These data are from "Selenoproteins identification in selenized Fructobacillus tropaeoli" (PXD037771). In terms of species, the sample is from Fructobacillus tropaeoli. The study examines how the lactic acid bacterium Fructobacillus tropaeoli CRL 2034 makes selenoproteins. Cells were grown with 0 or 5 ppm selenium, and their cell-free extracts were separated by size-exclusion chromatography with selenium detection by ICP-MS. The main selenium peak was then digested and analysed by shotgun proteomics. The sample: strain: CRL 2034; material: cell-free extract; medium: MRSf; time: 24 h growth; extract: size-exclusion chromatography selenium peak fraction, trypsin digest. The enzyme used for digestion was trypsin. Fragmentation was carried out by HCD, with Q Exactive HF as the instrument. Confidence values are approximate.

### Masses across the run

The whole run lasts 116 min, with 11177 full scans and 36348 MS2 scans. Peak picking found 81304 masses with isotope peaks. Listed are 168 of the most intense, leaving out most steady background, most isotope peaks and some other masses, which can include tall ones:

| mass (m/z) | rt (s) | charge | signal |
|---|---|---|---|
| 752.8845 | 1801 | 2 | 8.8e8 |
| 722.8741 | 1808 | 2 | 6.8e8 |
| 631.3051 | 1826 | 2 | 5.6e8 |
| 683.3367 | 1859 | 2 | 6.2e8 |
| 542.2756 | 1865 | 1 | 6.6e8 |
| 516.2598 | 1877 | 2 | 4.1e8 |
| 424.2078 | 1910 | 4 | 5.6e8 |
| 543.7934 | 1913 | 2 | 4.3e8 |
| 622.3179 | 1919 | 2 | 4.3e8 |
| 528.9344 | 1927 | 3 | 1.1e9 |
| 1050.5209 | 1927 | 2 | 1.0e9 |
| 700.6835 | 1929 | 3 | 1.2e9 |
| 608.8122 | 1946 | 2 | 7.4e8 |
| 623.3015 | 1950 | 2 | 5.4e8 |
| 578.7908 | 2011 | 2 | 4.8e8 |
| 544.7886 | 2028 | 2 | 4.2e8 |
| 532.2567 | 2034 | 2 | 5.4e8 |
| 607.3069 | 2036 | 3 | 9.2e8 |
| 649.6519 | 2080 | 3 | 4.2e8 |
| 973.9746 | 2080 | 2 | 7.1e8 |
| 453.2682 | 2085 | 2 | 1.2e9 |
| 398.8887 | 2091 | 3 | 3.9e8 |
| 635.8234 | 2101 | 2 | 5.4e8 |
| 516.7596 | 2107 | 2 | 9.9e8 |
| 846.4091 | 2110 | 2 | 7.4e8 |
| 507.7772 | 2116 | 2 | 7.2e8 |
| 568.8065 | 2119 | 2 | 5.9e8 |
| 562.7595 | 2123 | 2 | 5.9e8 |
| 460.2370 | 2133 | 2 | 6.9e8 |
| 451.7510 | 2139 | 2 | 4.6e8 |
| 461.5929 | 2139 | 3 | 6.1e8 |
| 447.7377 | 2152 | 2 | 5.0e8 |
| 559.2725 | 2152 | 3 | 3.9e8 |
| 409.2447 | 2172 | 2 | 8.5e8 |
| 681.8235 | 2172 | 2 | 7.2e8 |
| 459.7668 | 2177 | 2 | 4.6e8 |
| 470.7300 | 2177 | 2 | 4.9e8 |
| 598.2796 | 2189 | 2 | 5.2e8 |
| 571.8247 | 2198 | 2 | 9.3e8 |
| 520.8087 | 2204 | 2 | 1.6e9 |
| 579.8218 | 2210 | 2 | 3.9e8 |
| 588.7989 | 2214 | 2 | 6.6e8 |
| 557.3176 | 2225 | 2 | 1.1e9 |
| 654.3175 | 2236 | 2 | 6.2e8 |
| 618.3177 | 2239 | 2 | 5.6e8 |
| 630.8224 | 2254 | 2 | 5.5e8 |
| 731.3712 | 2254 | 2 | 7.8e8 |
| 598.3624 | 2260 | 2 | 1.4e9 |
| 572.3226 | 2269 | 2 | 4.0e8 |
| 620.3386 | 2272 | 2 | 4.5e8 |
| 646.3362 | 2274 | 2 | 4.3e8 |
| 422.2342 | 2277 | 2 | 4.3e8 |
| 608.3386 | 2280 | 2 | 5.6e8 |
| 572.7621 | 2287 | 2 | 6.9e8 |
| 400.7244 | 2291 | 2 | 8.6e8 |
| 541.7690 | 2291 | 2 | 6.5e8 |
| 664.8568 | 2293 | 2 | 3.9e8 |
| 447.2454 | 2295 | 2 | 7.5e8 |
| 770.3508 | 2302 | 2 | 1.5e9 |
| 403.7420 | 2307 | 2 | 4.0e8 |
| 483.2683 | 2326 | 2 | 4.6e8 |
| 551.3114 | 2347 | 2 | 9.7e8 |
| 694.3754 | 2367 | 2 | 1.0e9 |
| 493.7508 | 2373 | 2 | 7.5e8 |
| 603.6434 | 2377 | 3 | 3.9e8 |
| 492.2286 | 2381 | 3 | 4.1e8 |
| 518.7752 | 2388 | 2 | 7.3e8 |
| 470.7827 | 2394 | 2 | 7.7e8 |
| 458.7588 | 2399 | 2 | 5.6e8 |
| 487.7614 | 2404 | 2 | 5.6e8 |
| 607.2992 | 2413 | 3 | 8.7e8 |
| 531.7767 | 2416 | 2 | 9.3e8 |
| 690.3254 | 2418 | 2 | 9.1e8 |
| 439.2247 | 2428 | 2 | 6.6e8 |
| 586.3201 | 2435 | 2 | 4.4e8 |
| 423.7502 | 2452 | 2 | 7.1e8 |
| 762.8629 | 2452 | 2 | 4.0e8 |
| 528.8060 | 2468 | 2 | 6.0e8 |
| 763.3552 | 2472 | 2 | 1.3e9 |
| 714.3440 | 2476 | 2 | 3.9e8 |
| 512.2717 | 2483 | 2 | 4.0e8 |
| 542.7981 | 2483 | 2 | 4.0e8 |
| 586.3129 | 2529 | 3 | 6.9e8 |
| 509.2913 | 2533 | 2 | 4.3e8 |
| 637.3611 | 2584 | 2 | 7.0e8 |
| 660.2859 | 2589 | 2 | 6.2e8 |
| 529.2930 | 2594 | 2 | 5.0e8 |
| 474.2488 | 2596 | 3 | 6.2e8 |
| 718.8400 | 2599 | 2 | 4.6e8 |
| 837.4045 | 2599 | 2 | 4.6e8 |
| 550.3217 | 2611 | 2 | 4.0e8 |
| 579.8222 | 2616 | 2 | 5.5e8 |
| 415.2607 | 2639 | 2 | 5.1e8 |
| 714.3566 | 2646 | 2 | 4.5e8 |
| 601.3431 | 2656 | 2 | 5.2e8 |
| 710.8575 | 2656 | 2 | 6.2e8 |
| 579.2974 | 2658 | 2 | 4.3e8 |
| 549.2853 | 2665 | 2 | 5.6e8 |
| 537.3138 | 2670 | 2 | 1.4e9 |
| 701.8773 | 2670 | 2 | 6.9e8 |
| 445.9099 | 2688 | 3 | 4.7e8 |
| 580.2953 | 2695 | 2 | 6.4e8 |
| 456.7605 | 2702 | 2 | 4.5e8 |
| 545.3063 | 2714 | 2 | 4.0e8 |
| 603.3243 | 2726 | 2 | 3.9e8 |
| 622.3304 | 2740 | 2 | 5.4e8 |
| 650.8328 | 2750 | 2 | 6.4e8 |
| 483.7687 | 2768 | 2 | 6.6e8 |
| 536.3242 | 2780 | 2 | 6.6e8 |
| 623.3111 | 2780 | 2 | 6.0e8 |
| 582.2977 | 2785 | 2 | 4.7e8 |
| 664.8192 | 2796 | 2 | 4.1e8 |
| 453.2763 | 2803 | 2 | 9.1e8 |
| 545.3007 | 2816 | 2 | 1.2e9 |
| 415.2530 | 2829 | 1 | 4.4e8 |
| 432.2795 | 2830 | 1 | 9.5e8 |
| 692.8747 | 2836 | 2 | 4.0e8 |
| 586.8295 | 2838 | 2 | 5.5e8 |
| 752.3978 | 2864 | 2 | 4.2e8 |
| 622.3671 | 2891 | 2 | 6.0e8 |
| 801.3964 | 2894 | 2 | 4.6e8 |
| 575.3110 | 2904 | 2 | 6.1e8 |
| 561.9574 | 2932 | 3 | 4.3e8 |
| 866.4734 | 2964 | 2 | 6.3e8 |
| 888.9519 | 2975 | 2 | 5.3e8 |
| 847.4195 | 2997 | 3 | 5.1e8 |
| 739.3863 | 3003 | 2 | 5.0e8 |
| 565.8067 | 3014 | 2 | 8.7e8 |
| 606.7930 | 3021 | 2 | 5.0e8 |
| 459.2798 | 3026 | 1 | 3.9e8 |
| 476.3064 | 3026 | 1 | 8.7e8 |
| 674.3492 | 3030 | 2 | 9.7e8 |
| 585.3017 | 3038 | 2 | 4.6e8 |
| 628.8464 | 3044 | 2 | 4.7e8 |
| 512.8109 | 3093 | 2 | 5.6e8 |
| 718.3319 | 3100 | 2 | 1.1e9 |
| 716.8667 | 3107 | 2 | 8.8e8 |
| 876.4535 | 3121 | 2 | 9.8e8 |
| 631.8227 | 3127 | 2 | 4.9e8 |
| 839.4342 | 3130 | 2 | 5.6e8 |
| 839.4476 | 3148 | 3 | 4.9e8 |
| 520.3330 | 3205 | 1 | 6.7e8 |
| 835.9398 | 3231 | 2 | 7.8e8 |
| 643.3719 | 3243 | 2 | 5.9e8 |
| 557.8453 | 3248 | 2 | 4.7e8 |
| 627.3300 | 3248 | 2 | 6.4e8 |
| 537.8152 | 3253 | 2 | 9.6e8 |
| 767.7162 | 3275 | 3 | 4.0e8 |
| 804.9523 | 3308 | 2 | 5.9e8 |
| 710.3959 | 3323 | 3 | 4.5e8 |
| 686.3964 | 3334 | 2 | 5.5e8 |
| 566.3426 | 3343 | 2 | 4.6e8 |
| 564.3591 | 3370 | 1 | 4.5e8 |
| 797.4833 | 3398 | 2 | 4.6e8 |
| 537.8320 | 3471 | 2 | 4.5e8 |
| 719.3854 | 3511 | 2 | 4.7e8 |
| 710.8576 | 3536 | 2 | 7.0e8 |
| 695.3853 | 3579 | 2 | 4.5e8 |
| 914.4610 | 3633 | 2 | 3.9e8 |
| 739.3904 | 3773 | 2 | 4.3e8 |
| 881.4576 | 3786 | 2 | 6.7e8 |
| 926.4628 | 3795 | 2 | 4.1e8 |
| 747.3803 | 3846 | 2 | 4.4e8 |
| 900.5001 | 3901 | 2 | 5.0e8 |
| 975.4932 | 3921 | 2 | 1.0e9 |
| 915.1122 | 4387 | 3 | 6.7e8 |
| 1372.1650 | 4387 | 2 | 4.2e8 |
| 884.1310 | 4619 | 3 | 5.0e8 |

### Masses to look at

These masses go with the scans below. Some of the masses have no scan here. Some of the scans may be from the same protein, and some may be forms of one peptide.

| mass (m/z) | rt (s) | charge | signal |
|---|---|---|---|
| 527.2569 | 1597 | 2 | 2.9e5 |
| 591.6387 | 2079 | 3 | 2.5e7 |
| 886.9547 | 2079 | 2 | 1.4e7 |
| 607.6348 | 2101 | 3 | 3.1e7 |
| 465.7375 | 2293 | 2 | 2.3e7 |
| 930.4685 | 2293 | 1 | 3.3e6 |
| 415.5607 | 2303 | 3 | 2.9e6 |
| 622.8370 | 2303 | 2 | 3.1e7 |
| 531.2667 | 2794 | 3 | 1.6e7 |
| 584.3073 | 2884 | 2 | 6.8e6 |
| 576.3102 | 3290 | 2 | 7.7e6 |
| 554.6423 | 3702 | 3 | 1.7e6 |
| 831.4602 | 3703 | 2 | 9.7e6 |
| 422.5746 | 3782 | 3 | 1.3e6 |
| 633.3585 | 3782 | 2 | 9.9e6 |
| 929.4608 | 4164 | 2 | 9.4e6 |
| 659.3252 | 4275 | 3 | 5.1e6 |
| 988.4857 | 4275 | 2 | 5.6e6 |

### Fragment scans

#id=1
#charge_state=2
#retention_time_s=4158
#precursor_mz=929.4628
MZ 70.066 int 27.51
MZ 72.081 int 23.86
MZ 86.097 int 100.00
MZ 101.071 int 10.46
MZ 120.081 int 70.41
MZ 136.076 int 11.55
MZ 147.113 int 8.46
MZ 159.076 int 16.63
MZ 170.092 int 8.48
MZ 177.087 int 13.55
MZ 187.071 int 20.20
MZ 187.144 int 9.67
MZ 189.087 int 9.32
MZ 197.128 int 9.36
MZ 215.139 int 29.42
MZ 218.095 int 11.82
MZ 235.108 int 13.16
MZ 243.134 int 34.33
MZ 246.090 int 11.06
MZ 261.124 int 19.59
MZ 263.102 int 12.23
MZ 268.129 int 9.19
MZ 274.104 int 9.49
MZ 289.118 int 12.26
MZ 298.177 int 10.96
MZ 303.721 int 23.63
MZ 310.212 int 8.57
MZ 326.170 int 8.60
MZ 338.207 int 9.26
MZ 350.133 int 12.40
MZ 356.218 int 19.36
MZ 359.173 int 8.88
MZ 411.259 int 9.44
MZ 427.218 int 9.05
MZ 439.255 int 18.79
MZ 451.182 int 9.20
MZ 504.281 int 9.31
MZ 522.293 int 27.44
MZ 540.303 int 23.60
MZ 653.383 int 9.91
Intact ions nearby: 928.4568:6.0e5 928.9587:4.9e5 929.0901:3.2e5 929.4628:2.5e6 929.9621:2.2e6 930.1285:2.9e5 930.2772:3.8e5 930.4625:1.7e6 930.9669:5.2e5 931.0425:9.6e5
Proposed peptides:
* ELLTTIQPSTFTSFDAS, 60%
From: Uncharacterized protein (FTRO_0060020, A0A3F3H242), if the peptide is right
Annotation: imm. P = 70.066, imm. L/I = 86.097, imm. Q = 101.071, imm. F = 120.081, y2-18 = 159.076, y2 = 177.087, int(DA) = 187.071, int(ST) = 189.087, a2 = 215.139, int(SF) = 235.108, b2 = 243.134, int(FD) = 263.102, y3-18 = 274.104, b3-18 = 338.207, int(SFD) = 350.133, b3 = 356.218, b4-18 = 439.255, int(TSFD) = 451.182, b5-18 = 540.303, b6-18 = 653.383

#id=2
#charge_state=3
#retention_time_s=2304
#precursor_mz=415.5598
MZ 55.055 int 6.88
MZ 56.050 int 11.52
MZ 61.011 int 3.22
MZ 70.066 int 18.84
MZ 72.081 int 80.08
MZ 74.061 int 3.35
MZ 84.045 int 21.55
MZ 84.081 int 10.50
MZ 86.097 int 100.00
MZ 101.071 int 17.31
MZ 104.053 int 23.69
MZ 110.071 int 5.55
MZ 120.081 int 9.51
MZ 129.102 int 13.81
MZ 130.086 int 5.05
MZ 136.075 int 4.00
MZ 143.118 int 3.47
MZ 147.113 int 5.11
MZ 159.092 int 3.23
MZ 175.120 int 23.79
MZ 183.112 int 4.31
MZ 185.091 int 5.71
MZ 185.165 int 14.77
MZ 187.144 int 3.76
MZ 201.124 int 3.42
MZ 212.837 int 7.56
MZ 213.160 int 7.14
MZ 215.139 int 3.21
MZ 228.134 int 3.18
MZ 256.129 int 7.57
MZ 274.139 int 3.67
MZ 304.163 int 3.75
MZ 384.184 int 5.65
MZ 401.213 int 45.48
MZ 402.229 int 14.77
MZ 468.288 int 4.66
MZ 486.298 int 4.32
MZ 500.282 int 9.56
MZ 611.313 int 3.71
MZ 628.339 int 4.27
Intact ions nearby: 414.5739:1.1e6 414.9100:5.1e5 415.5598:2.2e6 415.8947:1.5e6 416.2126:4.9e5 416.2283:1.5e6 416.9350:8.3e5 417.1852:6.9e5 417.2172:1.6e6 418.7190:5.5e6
Proposed peptides:
* IVTTAMQVPER, 99%
From: Beta-ketoacyl-[acyl-carrier-protein] synthase III (fabH, A0ABM9MUU3)
Annotation: imm. P = 70.066, imm. V = 72.081, imm. T = 74.061, imm. E-18 = 84.045, imm. L/I = 86.097, imm. Q = 101.071, imm. M = 104.053, y1 = 175.120, int(VT-18) = 183.112, a2 = 185.165, int(VT) = 201.124, b2 = 213.160, int(QV) = 228.134, int(TTA-18) = 256.129, int(TTA) = 274.139, y2 = 304.163, y3-17 = 384.184, y3 = 401.213, b5-18 = 468.288, b5 = 486.298, y4 = 500.282, y5-17 = 611.313, y5 = 628.339

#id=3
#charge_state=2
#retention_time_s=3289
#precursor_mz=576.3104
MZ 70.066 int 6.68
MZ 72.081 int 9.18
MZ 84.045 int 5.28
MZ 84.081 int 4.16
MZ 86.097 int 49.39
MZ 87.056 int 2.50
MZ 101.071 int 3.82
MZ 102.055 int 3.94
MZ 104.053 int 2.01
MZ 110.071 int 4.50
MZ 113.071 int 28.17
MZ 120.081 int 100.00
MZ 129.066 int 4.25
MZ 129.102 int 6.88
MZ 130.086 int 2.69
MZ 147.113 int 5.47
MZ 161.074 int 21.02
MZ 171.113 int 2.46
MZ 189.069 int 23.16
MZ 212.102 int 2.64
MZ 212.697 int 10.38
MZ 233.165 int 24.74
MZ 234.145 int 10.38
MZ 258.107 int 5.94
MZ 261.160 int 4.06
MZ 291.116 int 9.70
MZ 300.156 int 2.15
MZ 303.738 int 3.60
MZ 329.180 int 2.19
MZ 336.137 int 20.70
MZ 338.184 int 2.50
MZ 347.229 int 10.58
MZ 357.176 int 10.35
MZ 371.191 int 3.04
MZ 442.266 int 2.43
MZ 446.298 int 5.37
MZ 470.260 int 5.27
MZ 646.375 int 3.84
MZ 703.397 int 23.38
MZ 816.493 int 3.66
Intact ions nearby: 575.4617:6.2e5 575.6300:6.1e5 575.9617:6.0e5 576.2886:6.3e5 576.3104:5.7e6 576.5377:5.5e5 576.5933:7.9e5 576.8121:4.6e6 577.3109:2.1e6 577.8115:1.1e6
Proposed peptides:
* GMFIGAEVLSK, 99%
From: Beta-ketoacyl-[acyl-carrier-protein] synthase III (fabH, A0ABM9MUU3)
Annotation: imm. V = 72.081, imm. E-18 = 84.045, imm. K-17 = 84.081, imm. L/I = 86.097, int(GA-28) = 101.071, imm. E = 102.055, imm. M = 104.053, imm. F = 120.081, int(GA) = 129.066, y1-18 = 129.102, y1-17 = 130.086, y1 = 147.113, a2 = 161.074, int(IG) = 171.113, b2 = 189.069, int(FI-28) = 233.165, y2 = 234.145, int(GAE) = 258.107, int(FI) = 261.160, int(AEV) = 300.156, b3 = 336.137, y3 = 347.229, int(GAEV) = 357.176, int(IGAE) = 371.191, y4 = 446.298, y6 = 646.375, y7 = 703.397

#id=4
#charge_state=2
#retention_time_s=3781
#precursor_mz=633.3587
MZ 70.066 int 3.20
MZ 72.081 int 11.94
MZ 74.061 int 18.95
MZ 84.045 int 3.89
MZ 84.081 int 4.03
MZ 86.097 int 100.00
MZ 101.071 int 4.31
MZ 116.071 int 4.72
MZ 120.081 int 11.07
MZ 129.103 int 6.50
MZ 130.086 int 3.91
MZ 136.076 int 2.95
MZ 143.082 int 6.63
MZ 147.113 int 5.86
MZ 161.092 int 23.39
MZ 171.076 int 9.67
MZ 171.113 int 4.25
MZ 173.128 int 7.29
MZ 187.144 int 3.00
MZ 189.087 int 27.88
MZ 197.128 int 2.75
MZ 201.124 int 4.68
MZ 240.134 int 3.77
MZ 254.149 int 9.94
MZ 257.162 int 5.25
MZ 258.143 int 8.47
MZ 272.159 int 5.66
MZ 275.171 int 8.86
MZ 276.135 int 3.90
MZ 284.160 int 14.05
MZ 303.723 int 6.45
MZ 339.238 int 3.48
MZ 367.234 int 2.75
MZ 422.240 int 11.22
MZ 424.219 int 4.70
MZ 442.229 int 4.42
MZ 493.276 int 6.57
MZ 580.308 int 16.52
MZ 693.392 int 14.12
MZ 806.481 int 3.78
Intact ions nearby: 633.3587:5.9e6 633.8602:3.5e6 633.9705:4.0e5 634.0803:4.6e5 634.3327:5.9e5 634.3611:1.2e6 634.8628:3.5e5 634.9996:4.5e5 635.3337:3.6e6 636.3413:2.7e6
Proposed peptides:
* TSLGTILSAFQK, 99%
From: Uncharacterized protein (FTRO_0060020, A0A3F3H242)
Annotation: a1 = 74.061, imm. Q-17 = 84.045, imm. K-17 = 84.081, imm. L/I = 86.097, imm. Q = 101.071, imm. F = 120.081, y1-18 = 129.103, y1-17 = 130.086, y1 = 147.113, a2 = 161.092, b2-18 = 171.076, int(LG) = 171.113, int(SL-28) = 173.128, b2 = 189.087, int(SL) = 201.124, int(LGT-18) = 254.149, y2-18 = 257.162, y2-17 = 258.143, int(LGT) = 272.159, y2 = 275.171, int(FQ) = 276.135, b3-18 = 284.160, y3 = 422.240, b5-18 = 442.229, y4 = 493.276, y5 = 580.308, y6 = 693.392, y7 = 806.481

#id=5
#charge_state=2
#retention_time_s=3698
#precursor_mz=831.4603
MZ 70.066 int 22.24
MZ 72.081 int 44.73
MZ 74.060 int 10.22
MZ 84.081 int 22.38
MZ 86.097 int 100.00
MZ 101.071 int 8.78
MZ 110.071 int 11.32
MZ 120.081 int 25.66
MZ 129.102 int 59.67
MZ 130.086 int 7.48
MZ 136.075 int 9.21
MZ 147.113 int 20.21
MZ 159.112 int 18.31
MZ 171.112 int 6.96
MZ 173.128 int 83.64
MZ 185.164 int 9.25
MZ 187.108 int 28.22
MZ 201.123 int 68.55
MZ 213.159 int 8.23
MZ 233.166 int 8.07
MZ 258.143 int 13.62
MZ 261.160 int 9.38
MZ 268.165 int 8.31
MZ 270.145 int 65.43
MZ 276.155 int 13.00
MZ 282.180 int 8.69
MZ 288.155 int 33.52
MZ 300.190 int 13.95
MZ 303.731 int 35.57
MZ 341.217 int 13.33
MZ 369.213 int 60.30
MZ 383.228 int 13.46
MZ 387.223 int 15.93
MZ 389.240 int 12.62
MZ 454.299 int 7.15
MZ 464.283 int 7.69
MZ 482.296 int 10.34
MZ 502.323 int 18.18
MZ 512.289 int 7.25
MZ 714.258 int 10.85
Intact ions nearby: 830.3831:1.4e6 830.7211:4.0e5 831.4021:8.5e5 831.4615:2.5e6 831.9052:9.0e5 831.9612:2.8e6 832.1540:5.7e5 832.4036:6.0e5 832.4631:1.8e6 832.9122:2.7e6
Proposed peptides:
* TVSVLFGDGAGGVLLEK, 90%
From: Beta-ketoacyl-[acyl-carrier-protein] synthase III (fabH, A0ABM9MUU3)
Annotation: imm. V = 72.081, a1 = 74.060, imm. K-17 = 84.081, imm. L/I = 86.097, imm. F = 120.081, y1-18 = 129.102, y1-17 = 130.086, y1 = 147.113, int(VS-28) = 159.112, a2 = 173.128, int(VL-28) = 185.164, int(VS) = 187.108, b2 = 201.123, int(VL) = 213.159, int(LF-28) = 233.166, y2-18 = 258.143, int(LF) = 261.160, b3-18 = 270.145, y2 = 276.155, int(SVL-18) = 282.180, b3 = 288.155, int(SVL) = 300.190, b4-18 = 369.213, b4 = 387.223, y3 = 389.240, b5-18 = 482.296, y4 = 502.323

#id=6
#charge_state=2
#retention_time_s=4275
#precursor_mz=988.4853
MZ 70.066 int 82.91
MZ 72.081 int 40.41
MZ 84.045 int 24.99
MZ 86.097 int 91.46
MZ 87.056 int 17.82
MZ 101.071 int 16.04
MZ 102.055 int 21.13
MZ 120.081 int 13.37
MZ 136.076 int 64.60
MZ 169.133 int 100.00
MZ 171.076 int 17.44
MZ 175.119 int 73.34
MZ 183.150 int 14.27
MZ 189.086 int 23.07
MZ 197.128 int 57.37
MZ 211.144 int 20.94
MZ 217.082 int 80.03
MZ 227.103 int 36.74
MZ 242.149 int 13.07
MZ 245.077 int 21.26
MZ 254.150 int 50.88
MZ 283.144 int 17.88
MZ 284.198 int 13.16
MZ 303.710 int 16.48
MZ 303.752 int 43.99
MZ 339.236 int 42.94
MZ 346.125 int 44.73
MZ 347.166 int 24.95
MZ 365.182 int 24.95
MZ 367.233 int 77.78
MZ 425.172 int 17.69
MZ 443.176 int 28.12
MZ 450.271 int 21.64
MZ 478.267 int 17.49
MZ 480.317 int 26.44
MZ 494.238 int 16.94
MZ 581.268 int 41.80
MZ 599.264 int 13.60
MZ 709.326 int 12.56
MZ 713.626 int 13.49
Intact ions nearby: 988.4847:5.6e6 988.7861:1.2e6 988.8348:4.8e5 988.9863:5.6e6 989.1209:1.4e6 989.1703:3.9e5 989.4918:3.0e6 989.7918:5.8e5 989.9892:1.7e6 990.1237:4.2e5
Proposed peptides:
* TDEPVGLIAEELQSFGDR, 99%
From: Beta-ketoacyl-[acyl-carrier-protein] synthase III (fabH, A0ABM9MUU3)
Annotation: imm. P = 70.066, imm. V = 72.081, imm. E-18 = 84.045, imm. L/I = 86.097, imm. Q = 101.071, imm. E = 102.055, imm. F = 120.081, int(PV-28) = 169.133, y1 = 175.119, a2 = 189.086, int(PV) = 197.128, b2 = 217.082, int(EP) = 227.103, int(LQ) = 242.149, int(DE) = 245.077, int(PVG) = 254.150, int(GLI) = 284.198, b3 = 346.125, y3 = 347.166, int(PVGL) = 367.233, b4 = 443.176, int(PVGLI) = 480.317, y4 = 494.238, y5 = 581.268, b6 = 599.264, y6 = 709.326

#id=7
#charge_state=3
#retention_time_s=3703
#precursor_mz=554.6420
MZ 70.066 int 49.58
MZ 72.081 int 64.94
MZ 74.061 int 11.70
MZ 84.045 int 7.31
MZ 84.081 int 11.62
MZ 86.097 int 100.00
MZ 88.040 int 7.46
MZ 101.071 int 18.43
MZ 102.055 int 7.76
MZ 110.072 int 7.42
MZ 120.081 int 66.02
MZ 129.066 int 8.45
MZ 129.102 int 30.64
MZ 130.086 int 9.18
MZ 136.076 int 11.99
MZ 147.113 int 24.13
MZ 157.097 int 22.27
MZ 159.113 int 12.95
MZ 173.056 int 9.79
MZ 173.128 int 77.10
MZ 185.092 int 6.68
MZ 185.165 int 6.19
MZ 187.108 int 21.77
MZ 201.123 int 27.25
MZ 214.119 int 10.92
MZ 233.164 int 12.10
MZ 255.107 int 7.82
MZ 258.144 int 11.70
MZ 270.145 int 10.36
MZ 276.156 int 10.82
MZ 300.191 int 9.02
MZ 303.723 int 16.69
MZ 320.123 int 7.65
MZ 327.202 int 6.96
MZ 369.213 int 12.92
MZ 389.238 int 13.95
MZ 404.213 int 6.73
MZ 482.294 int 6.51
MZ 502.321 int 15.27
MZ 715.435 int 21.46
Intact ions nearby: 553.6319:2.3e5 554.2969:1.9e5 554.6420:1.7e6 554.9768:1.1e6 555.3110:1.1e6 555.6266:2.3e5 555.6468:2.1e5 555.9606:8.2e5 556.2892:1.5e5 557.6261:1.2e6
The same neutral mass as scan 5, in a different charge state and at about the same time. Recurring here: scan 5's b2, y1, y2, y3 and y4.
Proposed peptides:
* TVSVLFGDGAGGVLLEK, 90%
From: Beta-ketoacyl-[acyl-carrier-protein] synthase III (fabH, A0ABM9MUU3)
Annotation: imm. V = 72.081, y1^2 = 74.061, imm. E-18 = 84.045, imm. K-17 = 84.081, imm. L/I = 86.097, imm. D = 88.040, int(GA-28) = 101.071, imm. E = 102.055, imm. F = 120.081, int(GA) = 129.066, y1-18 = 129.102, y1-17 = 130.086, y1 = 147.113, int(GV) = 157.097, int(VS-28) = 159.113, int(GD) = 173.056, a2 = 173.128, int(VS) = 187.108, b2 = 201.123, int(GGV) = 214.119, y2-18 = 258.144, b3-18 = 270.145, y2 = 276.156, int(SVL) = 300.191, int(FGD) = 320.123, int(GGVL) = 327.202, b4-18 = 369.213, y3 = 389.238, b5-18 = 482.294, y4 = 502.321, y7 = 715.435

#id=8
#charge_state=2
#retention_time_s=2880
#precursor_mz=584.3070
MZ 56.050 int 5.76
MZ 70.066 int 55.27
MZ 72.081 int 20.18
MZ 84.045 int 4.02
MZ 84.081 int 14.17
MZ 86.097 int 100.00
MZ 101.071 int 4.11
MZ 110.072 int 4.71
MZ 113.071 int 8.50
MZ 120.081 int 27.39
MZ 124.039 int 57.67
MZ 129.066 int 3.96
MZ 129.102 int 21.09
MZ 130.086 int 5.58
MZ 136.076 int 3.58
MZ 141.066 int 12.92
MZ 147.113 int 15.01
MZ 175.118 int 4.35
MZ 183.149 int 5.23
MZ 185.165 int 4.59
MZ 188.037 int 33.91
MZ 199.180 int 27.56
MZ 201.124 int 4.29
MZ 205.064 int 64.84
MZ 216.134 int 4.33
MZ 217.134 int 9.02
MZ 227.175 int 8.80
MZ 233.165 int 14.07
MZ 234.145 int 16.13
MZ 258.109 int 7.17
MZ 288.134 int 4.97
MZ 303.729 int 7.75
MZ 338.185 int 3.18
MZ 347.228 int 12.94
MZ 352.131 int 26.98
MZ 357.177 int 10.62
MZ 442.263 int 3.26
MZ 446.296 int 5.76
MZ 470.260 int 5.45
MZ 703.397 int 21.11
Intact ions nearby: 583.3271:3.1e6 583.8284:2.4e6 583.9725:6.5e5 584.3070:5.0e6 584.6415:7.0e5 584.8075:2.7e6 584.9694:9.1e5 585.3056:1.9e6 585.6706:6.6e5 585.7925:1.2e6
Relative to scan 3, the neutral mass is about 15.99 Da heavier. Recurring here: scan 3's y1, y2, y3, y4 and y7. Shifted by that mass: that scan's b2 to 205.064, b3 to 352.131.
Proposed peptides:
* GM(ox)FIGAEVLSK, 99%
From: Beta-ketoacyl-[acyl-carrier-protein] synthase III (fabH, A0ABM9MUU3)
Annotation: imm. V = 72.081, imm. E-18 = 84.045, imm. K-17 = 84.081, imm. L/I = 86.097, int(GA-28) = 101.071, imm. F = 120.081, int(GA) = 129.066, y1-18 = 129.102, y1-17 = 130.086, b2-64 = 141.066, y1 = 147.113, int(LS) = 201.124, b2 = 205.064, y2-18 = 216.134, y2 = 234.145, int(GAE) = 258.109, b3-64 = 288.134, y3 = 347.228, b3 = 352.131, int(GAEV) = 357.177, y4 = 446.296, y7 = 703.397

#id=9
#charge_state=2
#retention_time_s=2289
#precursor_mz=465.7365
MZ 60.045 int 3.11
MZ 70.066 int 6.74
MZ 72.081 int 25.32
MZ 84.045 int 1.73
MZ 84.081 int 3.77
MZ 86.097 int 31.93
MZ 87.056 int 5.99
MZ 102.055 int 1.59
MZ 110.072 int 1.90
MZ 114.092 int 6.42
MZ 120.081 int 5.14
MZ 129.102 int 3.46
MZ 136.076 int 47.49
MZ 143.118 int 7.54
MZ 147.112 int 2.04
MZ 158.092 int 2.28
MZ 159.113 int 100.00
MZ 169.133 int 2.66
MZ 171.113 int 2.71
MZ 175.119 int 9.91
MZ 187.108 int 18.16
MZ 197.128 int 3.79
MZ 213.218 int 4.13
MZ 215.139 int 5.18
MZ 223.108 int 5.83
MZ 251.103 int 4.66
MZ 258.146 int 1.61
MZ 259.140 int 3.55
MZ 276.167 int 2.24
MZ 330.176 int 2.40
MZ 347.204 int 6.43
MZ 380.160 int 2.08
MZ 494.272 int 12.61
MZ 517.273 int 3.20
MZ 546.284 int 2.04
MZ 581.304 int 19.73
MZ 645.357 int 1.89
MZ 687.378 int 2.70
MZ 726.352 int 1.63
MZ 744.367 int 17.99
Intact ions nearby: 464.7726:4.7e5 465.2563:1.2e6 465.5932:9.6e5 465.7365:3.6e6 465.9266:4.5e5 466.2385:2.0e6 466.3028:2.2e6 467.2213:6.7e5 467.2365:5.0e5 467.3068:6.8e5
Proposed peptides:
* SVYSFATR, 99%
From: Beta-ketoacyl-[acyl-carrier-protein] synthase III (fabH, A0ABM9MUU3)
Annotation: a1 = 60.045, imm. V = 72.081, imm. F = 120.081, imm. Y = 136.076, y1-17 = 158.092, a2 = 159.113, y1 = 175.119, b2 = 187.108, int(YS-28) = 223.108, int(YS) = 251.103, y2-17 = 259.140, y2 = 276.167, y3-17 = 330.176, y3 = 347.204, y4 = 494.272, y5 = 581.304, y6-18 = 726.352, y6 = 744.367

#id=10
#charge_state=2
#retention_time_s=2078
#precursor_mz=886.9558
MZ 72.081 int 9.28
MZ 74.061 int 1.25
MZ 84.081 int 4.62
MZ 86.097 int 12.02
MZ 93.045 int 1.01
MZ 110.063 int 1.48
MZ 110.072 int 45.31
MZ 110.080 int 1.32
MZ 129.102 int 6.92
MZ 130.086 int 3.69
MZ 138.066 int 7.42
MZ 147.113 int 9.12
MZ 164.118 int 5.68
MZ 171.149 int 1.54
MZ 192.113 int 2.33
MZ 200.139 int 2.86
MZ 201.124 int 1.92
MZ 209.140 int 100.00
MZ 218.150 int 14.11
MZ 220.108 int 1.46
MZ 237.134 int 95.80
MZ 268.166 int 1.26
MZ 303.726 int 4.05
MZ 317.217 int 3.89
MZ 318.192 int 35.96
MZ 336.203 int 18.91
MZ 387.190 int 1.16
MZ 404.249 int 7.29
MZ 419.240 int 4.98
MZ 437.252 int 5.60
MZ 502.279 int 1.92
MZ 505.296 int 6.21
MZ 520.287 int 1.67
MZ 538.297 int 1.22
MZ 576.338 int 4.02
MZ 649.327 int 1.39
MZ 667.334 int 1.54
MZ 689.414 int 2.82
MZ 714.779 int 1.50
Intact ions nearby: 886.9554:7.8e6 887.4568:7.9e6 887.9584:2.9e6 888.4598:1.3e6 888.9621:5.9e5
Proposed peptides:
* HVVTTENTSDLATSVAK, 99%
From: Beta-ketoacyl-[acyl-carrier-protein] synthase III (fabH, A0ABM9MUU3)
Annotation: imm. V = 72.081, imm. T = 74.061, imm. K-17 = 84.081, imm. L/I = 86.097, imm. H = 110.072, y1-18 = 129.102, y1-17 = 130.086, y1 = 147.113, y2-18 = 200.139, y2-17 = 201.124, a2 = 209.140, y2 = 218.150, b2 = 237.134, y3 = 317.217, b3-18 = 318.192, b3 = 336.203, int(SDLA) = 387.190, y4 = 404.249, b4-18 = 419.240, b4 = 437.252, y5 = 505.296, b5-18 = 520.287, b5 = 538.297, y6 = 576.338, b6-18 = 649.327, b6 = 667.334, y7 = 689.414

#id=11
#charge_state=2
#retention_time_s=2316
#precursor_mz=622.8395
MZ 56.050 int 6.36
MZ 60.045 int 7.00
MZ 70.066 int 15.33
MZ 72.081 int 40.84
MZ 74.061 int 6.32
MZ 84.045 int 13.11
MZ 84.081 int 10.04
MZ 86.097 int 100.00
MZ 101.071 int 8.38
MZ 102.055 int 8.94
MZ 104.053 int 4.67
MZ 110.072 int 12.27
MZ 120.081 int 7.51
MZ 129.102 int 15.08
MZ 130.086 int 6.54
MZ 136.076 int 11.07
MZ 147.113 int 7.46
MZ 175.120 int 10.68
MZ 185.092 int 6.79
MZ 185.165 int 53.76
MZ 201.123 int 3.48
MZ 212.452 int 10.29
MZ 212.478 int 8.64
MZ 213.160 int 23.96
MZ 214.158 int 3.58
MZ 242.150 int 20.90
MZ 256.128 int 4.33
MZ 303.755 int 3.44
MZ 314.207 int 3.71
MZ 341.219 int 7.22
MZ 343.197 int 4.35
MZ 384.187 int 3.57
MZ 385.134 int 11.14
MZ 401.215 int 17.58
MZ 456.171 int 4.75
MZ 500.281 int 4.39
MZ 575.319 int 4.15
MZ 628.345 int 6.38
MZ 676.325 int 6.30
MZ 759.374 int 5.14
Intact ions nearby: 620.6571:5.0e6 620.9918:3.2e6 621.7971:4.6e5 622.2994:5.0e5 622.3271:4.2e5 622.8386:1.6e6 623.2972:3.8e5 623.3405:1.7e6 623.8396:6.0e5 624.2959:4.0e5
Same neutral mass as scan 2, at another charge and at about the same time. Shared peaks include scan 2's b2, y1, y3, y4 and y5.
Proposed peptides:
* IVTTAMQVPER, 99%
From: Beta-ketoacyl-[acyl-carrier-protein] synthase III (fabH, A0ABM9MUU3)
Annotation: imm. P = 70.066, imm. V = 72.081, imm. T = 74.061, imm. E-18 = 84.045, imm. L/I = 86.097, imm. Q = 101.071, imm. E = 102.055, imm. M = 104.053, y1 = 175.120, a2 = 185.165, int(VT) = 201.123, b2 = 213.160, b3 = 314.207, y3-17 = 384.187, y3 = 401.215, y4 = 500.281, y5 = 628.345, y6 = 759.374

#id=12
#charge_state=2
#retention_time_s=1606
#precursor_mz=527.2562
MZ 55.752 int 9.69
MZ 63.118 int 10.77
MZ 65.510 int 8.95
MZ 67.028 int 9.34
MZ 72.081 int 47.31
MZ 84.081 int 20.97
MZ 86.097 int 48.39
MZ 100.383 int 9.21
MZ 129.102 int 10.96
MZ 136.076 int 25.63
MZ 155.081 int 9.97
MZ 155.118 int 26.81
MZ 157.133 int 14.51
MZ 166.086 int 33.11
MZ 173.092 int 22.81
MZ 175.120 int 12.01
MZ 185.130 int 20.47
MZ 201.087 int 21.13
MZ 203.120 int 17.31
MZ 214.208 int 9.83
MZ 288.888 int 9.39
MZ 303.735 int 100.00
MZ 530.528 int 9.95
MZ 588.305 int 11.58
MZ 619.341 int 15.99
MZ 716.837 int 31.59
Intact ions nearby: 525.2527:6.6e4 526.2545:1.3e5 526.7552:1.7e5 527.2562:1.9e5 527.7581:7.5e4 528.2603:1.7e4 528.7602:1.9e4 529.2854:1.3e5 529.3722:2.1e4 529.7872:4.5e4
Proposed peptides: unassigned

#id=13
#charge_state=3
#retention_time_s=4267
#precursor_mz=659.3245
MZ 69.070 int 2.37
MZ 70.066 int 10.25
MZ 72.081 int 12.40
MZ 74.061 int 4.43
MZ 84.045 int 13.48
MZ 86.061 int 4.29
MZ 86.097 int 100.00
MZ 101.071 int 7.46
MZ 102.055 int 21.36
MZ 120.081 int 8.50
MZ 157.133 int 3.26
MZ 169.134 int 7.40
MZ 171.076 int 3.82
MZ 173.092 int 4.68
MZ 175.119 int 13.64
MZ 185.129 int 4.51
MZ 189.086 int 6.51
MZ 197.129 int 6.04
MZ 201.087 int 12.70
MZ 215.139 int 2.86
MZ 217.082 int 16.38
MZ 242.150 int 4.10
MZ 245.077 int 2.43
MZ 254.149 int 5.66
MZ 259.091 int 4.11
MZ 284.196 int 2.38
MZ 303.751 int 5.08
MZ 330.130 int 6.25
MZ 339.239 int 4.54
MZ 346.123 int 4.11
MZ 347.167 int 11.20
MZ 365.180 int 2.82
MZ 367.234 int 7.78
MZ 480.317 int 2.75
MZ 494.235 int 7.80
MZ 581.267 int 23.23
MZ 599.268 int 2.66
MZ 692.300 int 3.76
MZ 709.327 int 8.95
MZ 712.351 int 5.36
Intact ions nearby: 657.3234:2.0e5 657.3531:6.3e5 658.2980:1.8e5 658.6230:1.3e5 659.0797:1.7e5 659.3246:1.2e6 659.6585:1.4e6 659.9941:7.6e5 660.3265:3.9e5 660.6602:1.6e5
The same neutral mass as scan 6, in a different charge state and at about the same time. The peaks in common include that scan's b2, b3, b6, y1, y3, y4, y5 and y6.
Proposed peptides:
* TDEPVGLIAEELQSFGDR, 99%
From: Beta-ketoacyl-[acyl-carrier-protein] synthase III (fabH, A0ABM9MUU3)
Annotation: imm. P = 70.066, imm. V = 72.081, a1 = 74.061, imm. E-18 = 84.045, imm. L/I = 86.097, imm. Q = 101.071, imm. E = 102.055, imm. F = 120.081, int(IA-28) = 157.133, int(PV-28) = 169.134, int(AE-28) = 173.092, y1 = 175.119, int(IA) = 185.129, a2 = 189.086, int(PV) = 197.129, int(AE) = 201.087, b2 = 217.082, int(LQ) = 242.150, int(DE) = 245.077, int(PVG) = 254.149, int(EE) = 259.091, int(GLI) = 284.196, int(AEE) = 330.130, b3 = 346.123, y3 = 347.167, int(PVGL) = 367.234, int(PVGLI) = 480.317, y4 = 494.235, y5 = 581.267, b6 = 599.268, y6-17 = 692.300, y6 = 709.327, b7 = 712.351

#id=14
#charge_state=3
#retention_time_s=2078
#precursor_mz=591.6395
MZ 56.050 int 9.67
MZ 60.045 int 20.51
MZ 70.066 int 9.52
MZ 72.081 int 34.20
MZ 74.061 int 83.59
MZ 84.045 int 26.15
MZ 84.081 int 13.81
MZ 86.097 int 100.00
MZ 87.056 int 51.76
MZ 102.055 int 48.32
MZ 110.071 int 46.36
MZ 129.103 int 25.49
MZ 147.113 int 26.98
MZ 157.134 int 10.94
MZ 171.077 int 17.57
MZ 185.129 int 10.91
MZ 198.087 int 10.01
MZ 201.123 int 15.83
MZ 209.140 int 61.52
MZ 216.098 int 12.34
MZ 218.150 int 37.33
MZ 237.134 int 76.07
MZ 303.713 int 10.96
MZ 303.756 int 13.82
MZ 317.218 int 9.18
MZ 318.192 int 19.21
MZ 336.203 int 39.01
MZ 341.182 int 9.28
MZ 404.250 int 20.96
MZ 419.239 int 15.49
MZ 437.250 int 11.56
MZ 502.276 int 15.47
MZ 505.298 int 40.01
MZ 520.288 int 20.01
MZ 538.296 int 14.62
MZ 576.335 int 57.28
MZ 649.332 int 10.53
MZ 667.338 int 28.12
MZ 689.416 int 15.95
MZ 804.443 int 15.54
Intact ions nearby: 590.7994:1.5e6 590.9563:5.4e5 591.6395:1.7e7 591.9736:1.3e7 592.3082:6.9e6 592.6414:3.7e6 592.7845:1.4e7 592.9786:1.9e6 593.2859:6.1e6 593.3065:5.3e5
Same neutral mass as scan 10, at another charge and at about the same time. The peaks in common include scan 10's b6, y1, y2, y3, y4, y5, y6 and y7.
Proposed peptides:
* HVVTTENTSDLATSVAK, 99%
From: Beta-ketoacyl-[acyl-carrier-protein] synthase III (fabH, A0ABM9MUU3)
Annotation: imm. S = 60.045, imm. V = 72.081, y1^2 = 74.061, imm. E-18 = 84.045, imm. K-17 = 84.081, imm. L/I = 86.097, imm. N = 87.056, imm. E = 102.055, imm. H = 110.071, y1-18 = 129.103, y1 = 147.113, int(LA-28) = 157.134, int(LA) = 185.129, int(NT-18) = 198.087, y2-17 = 201.123, a2 = 209.140, int(NT) = 216.098, y2 = 218.150, b2 = 237.134, y3 = 317.218, b3-18 = 318.192, b3 = 336.203, y4 = 404.250, b4-18 = 419.239, b4 = 437.250, y5 = 505.298, b5-18 = 520.288, b5 = 538.296, y6 = 576.335, b6-18 = 649.332, b6 = 667.338, y7 = 689.416, y8 = 804.443

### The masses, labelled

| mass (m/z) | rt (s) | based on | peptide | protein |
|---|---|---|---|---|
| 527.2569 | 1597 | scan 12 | no label | - |
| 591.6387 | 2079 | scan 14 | HVVTTENTSDLATSVAK | fabH |
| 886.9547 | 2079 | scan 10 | HVVTTENTSDLATSVAK | fabH |
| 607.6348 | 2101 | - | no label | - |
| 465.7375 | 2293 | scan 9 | SVYSFATR | fabH |
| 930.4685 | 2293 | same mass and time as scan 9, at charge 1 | SVYSFATR | fabH |
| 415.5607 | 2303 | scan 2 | IVTTAMQVPER | fabH |
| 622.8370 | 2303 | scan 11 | IVTTAMQVPER | fabH |
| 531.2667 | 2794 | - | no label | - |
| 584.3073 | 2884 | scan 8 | GM(ox)FIGAEVLSK | fabH |
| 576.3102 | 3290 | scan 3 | GMFIGAEVLSK | fabH |
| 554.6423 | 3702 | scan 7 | TVSVLFGDGAGGVLLEK | fabH |
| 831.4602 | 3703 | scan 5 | TVSVLFGDGAGGVLLEK | fabH |
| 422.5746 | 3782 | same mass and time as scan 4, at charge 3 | TSLGTILSAFQK | Uncharacterized protein (A0A3F3H242) |
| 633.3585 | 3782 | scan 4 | TSLGTILSAFQK | Uncharacterized protein (A0A3F3H242) |
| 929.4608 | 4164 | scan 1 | ELLTTIQPSTFTSFDAS (uncertain) | Uncharacterized protein (A0A3F3H242), if the peptide is right |
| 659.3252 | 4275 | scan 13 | TDEPVGLIAEELQSFGDR | fabH |
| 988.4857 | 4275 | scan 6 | TDEPVGLIAEELQSFGDR | fabH |

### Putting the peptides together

- Scans 2, 3, 5, 6, 7, 8, 9, 10, 11, 13 and 14: 6 peptides of Beta-ketoacyl-[acyl-carrier-protein] synthase III (fabH, A0ABM9MUU3). These scans cover residues 6-16, 44-60, 134-144, 152-186 and 218-225 of its 324 residues.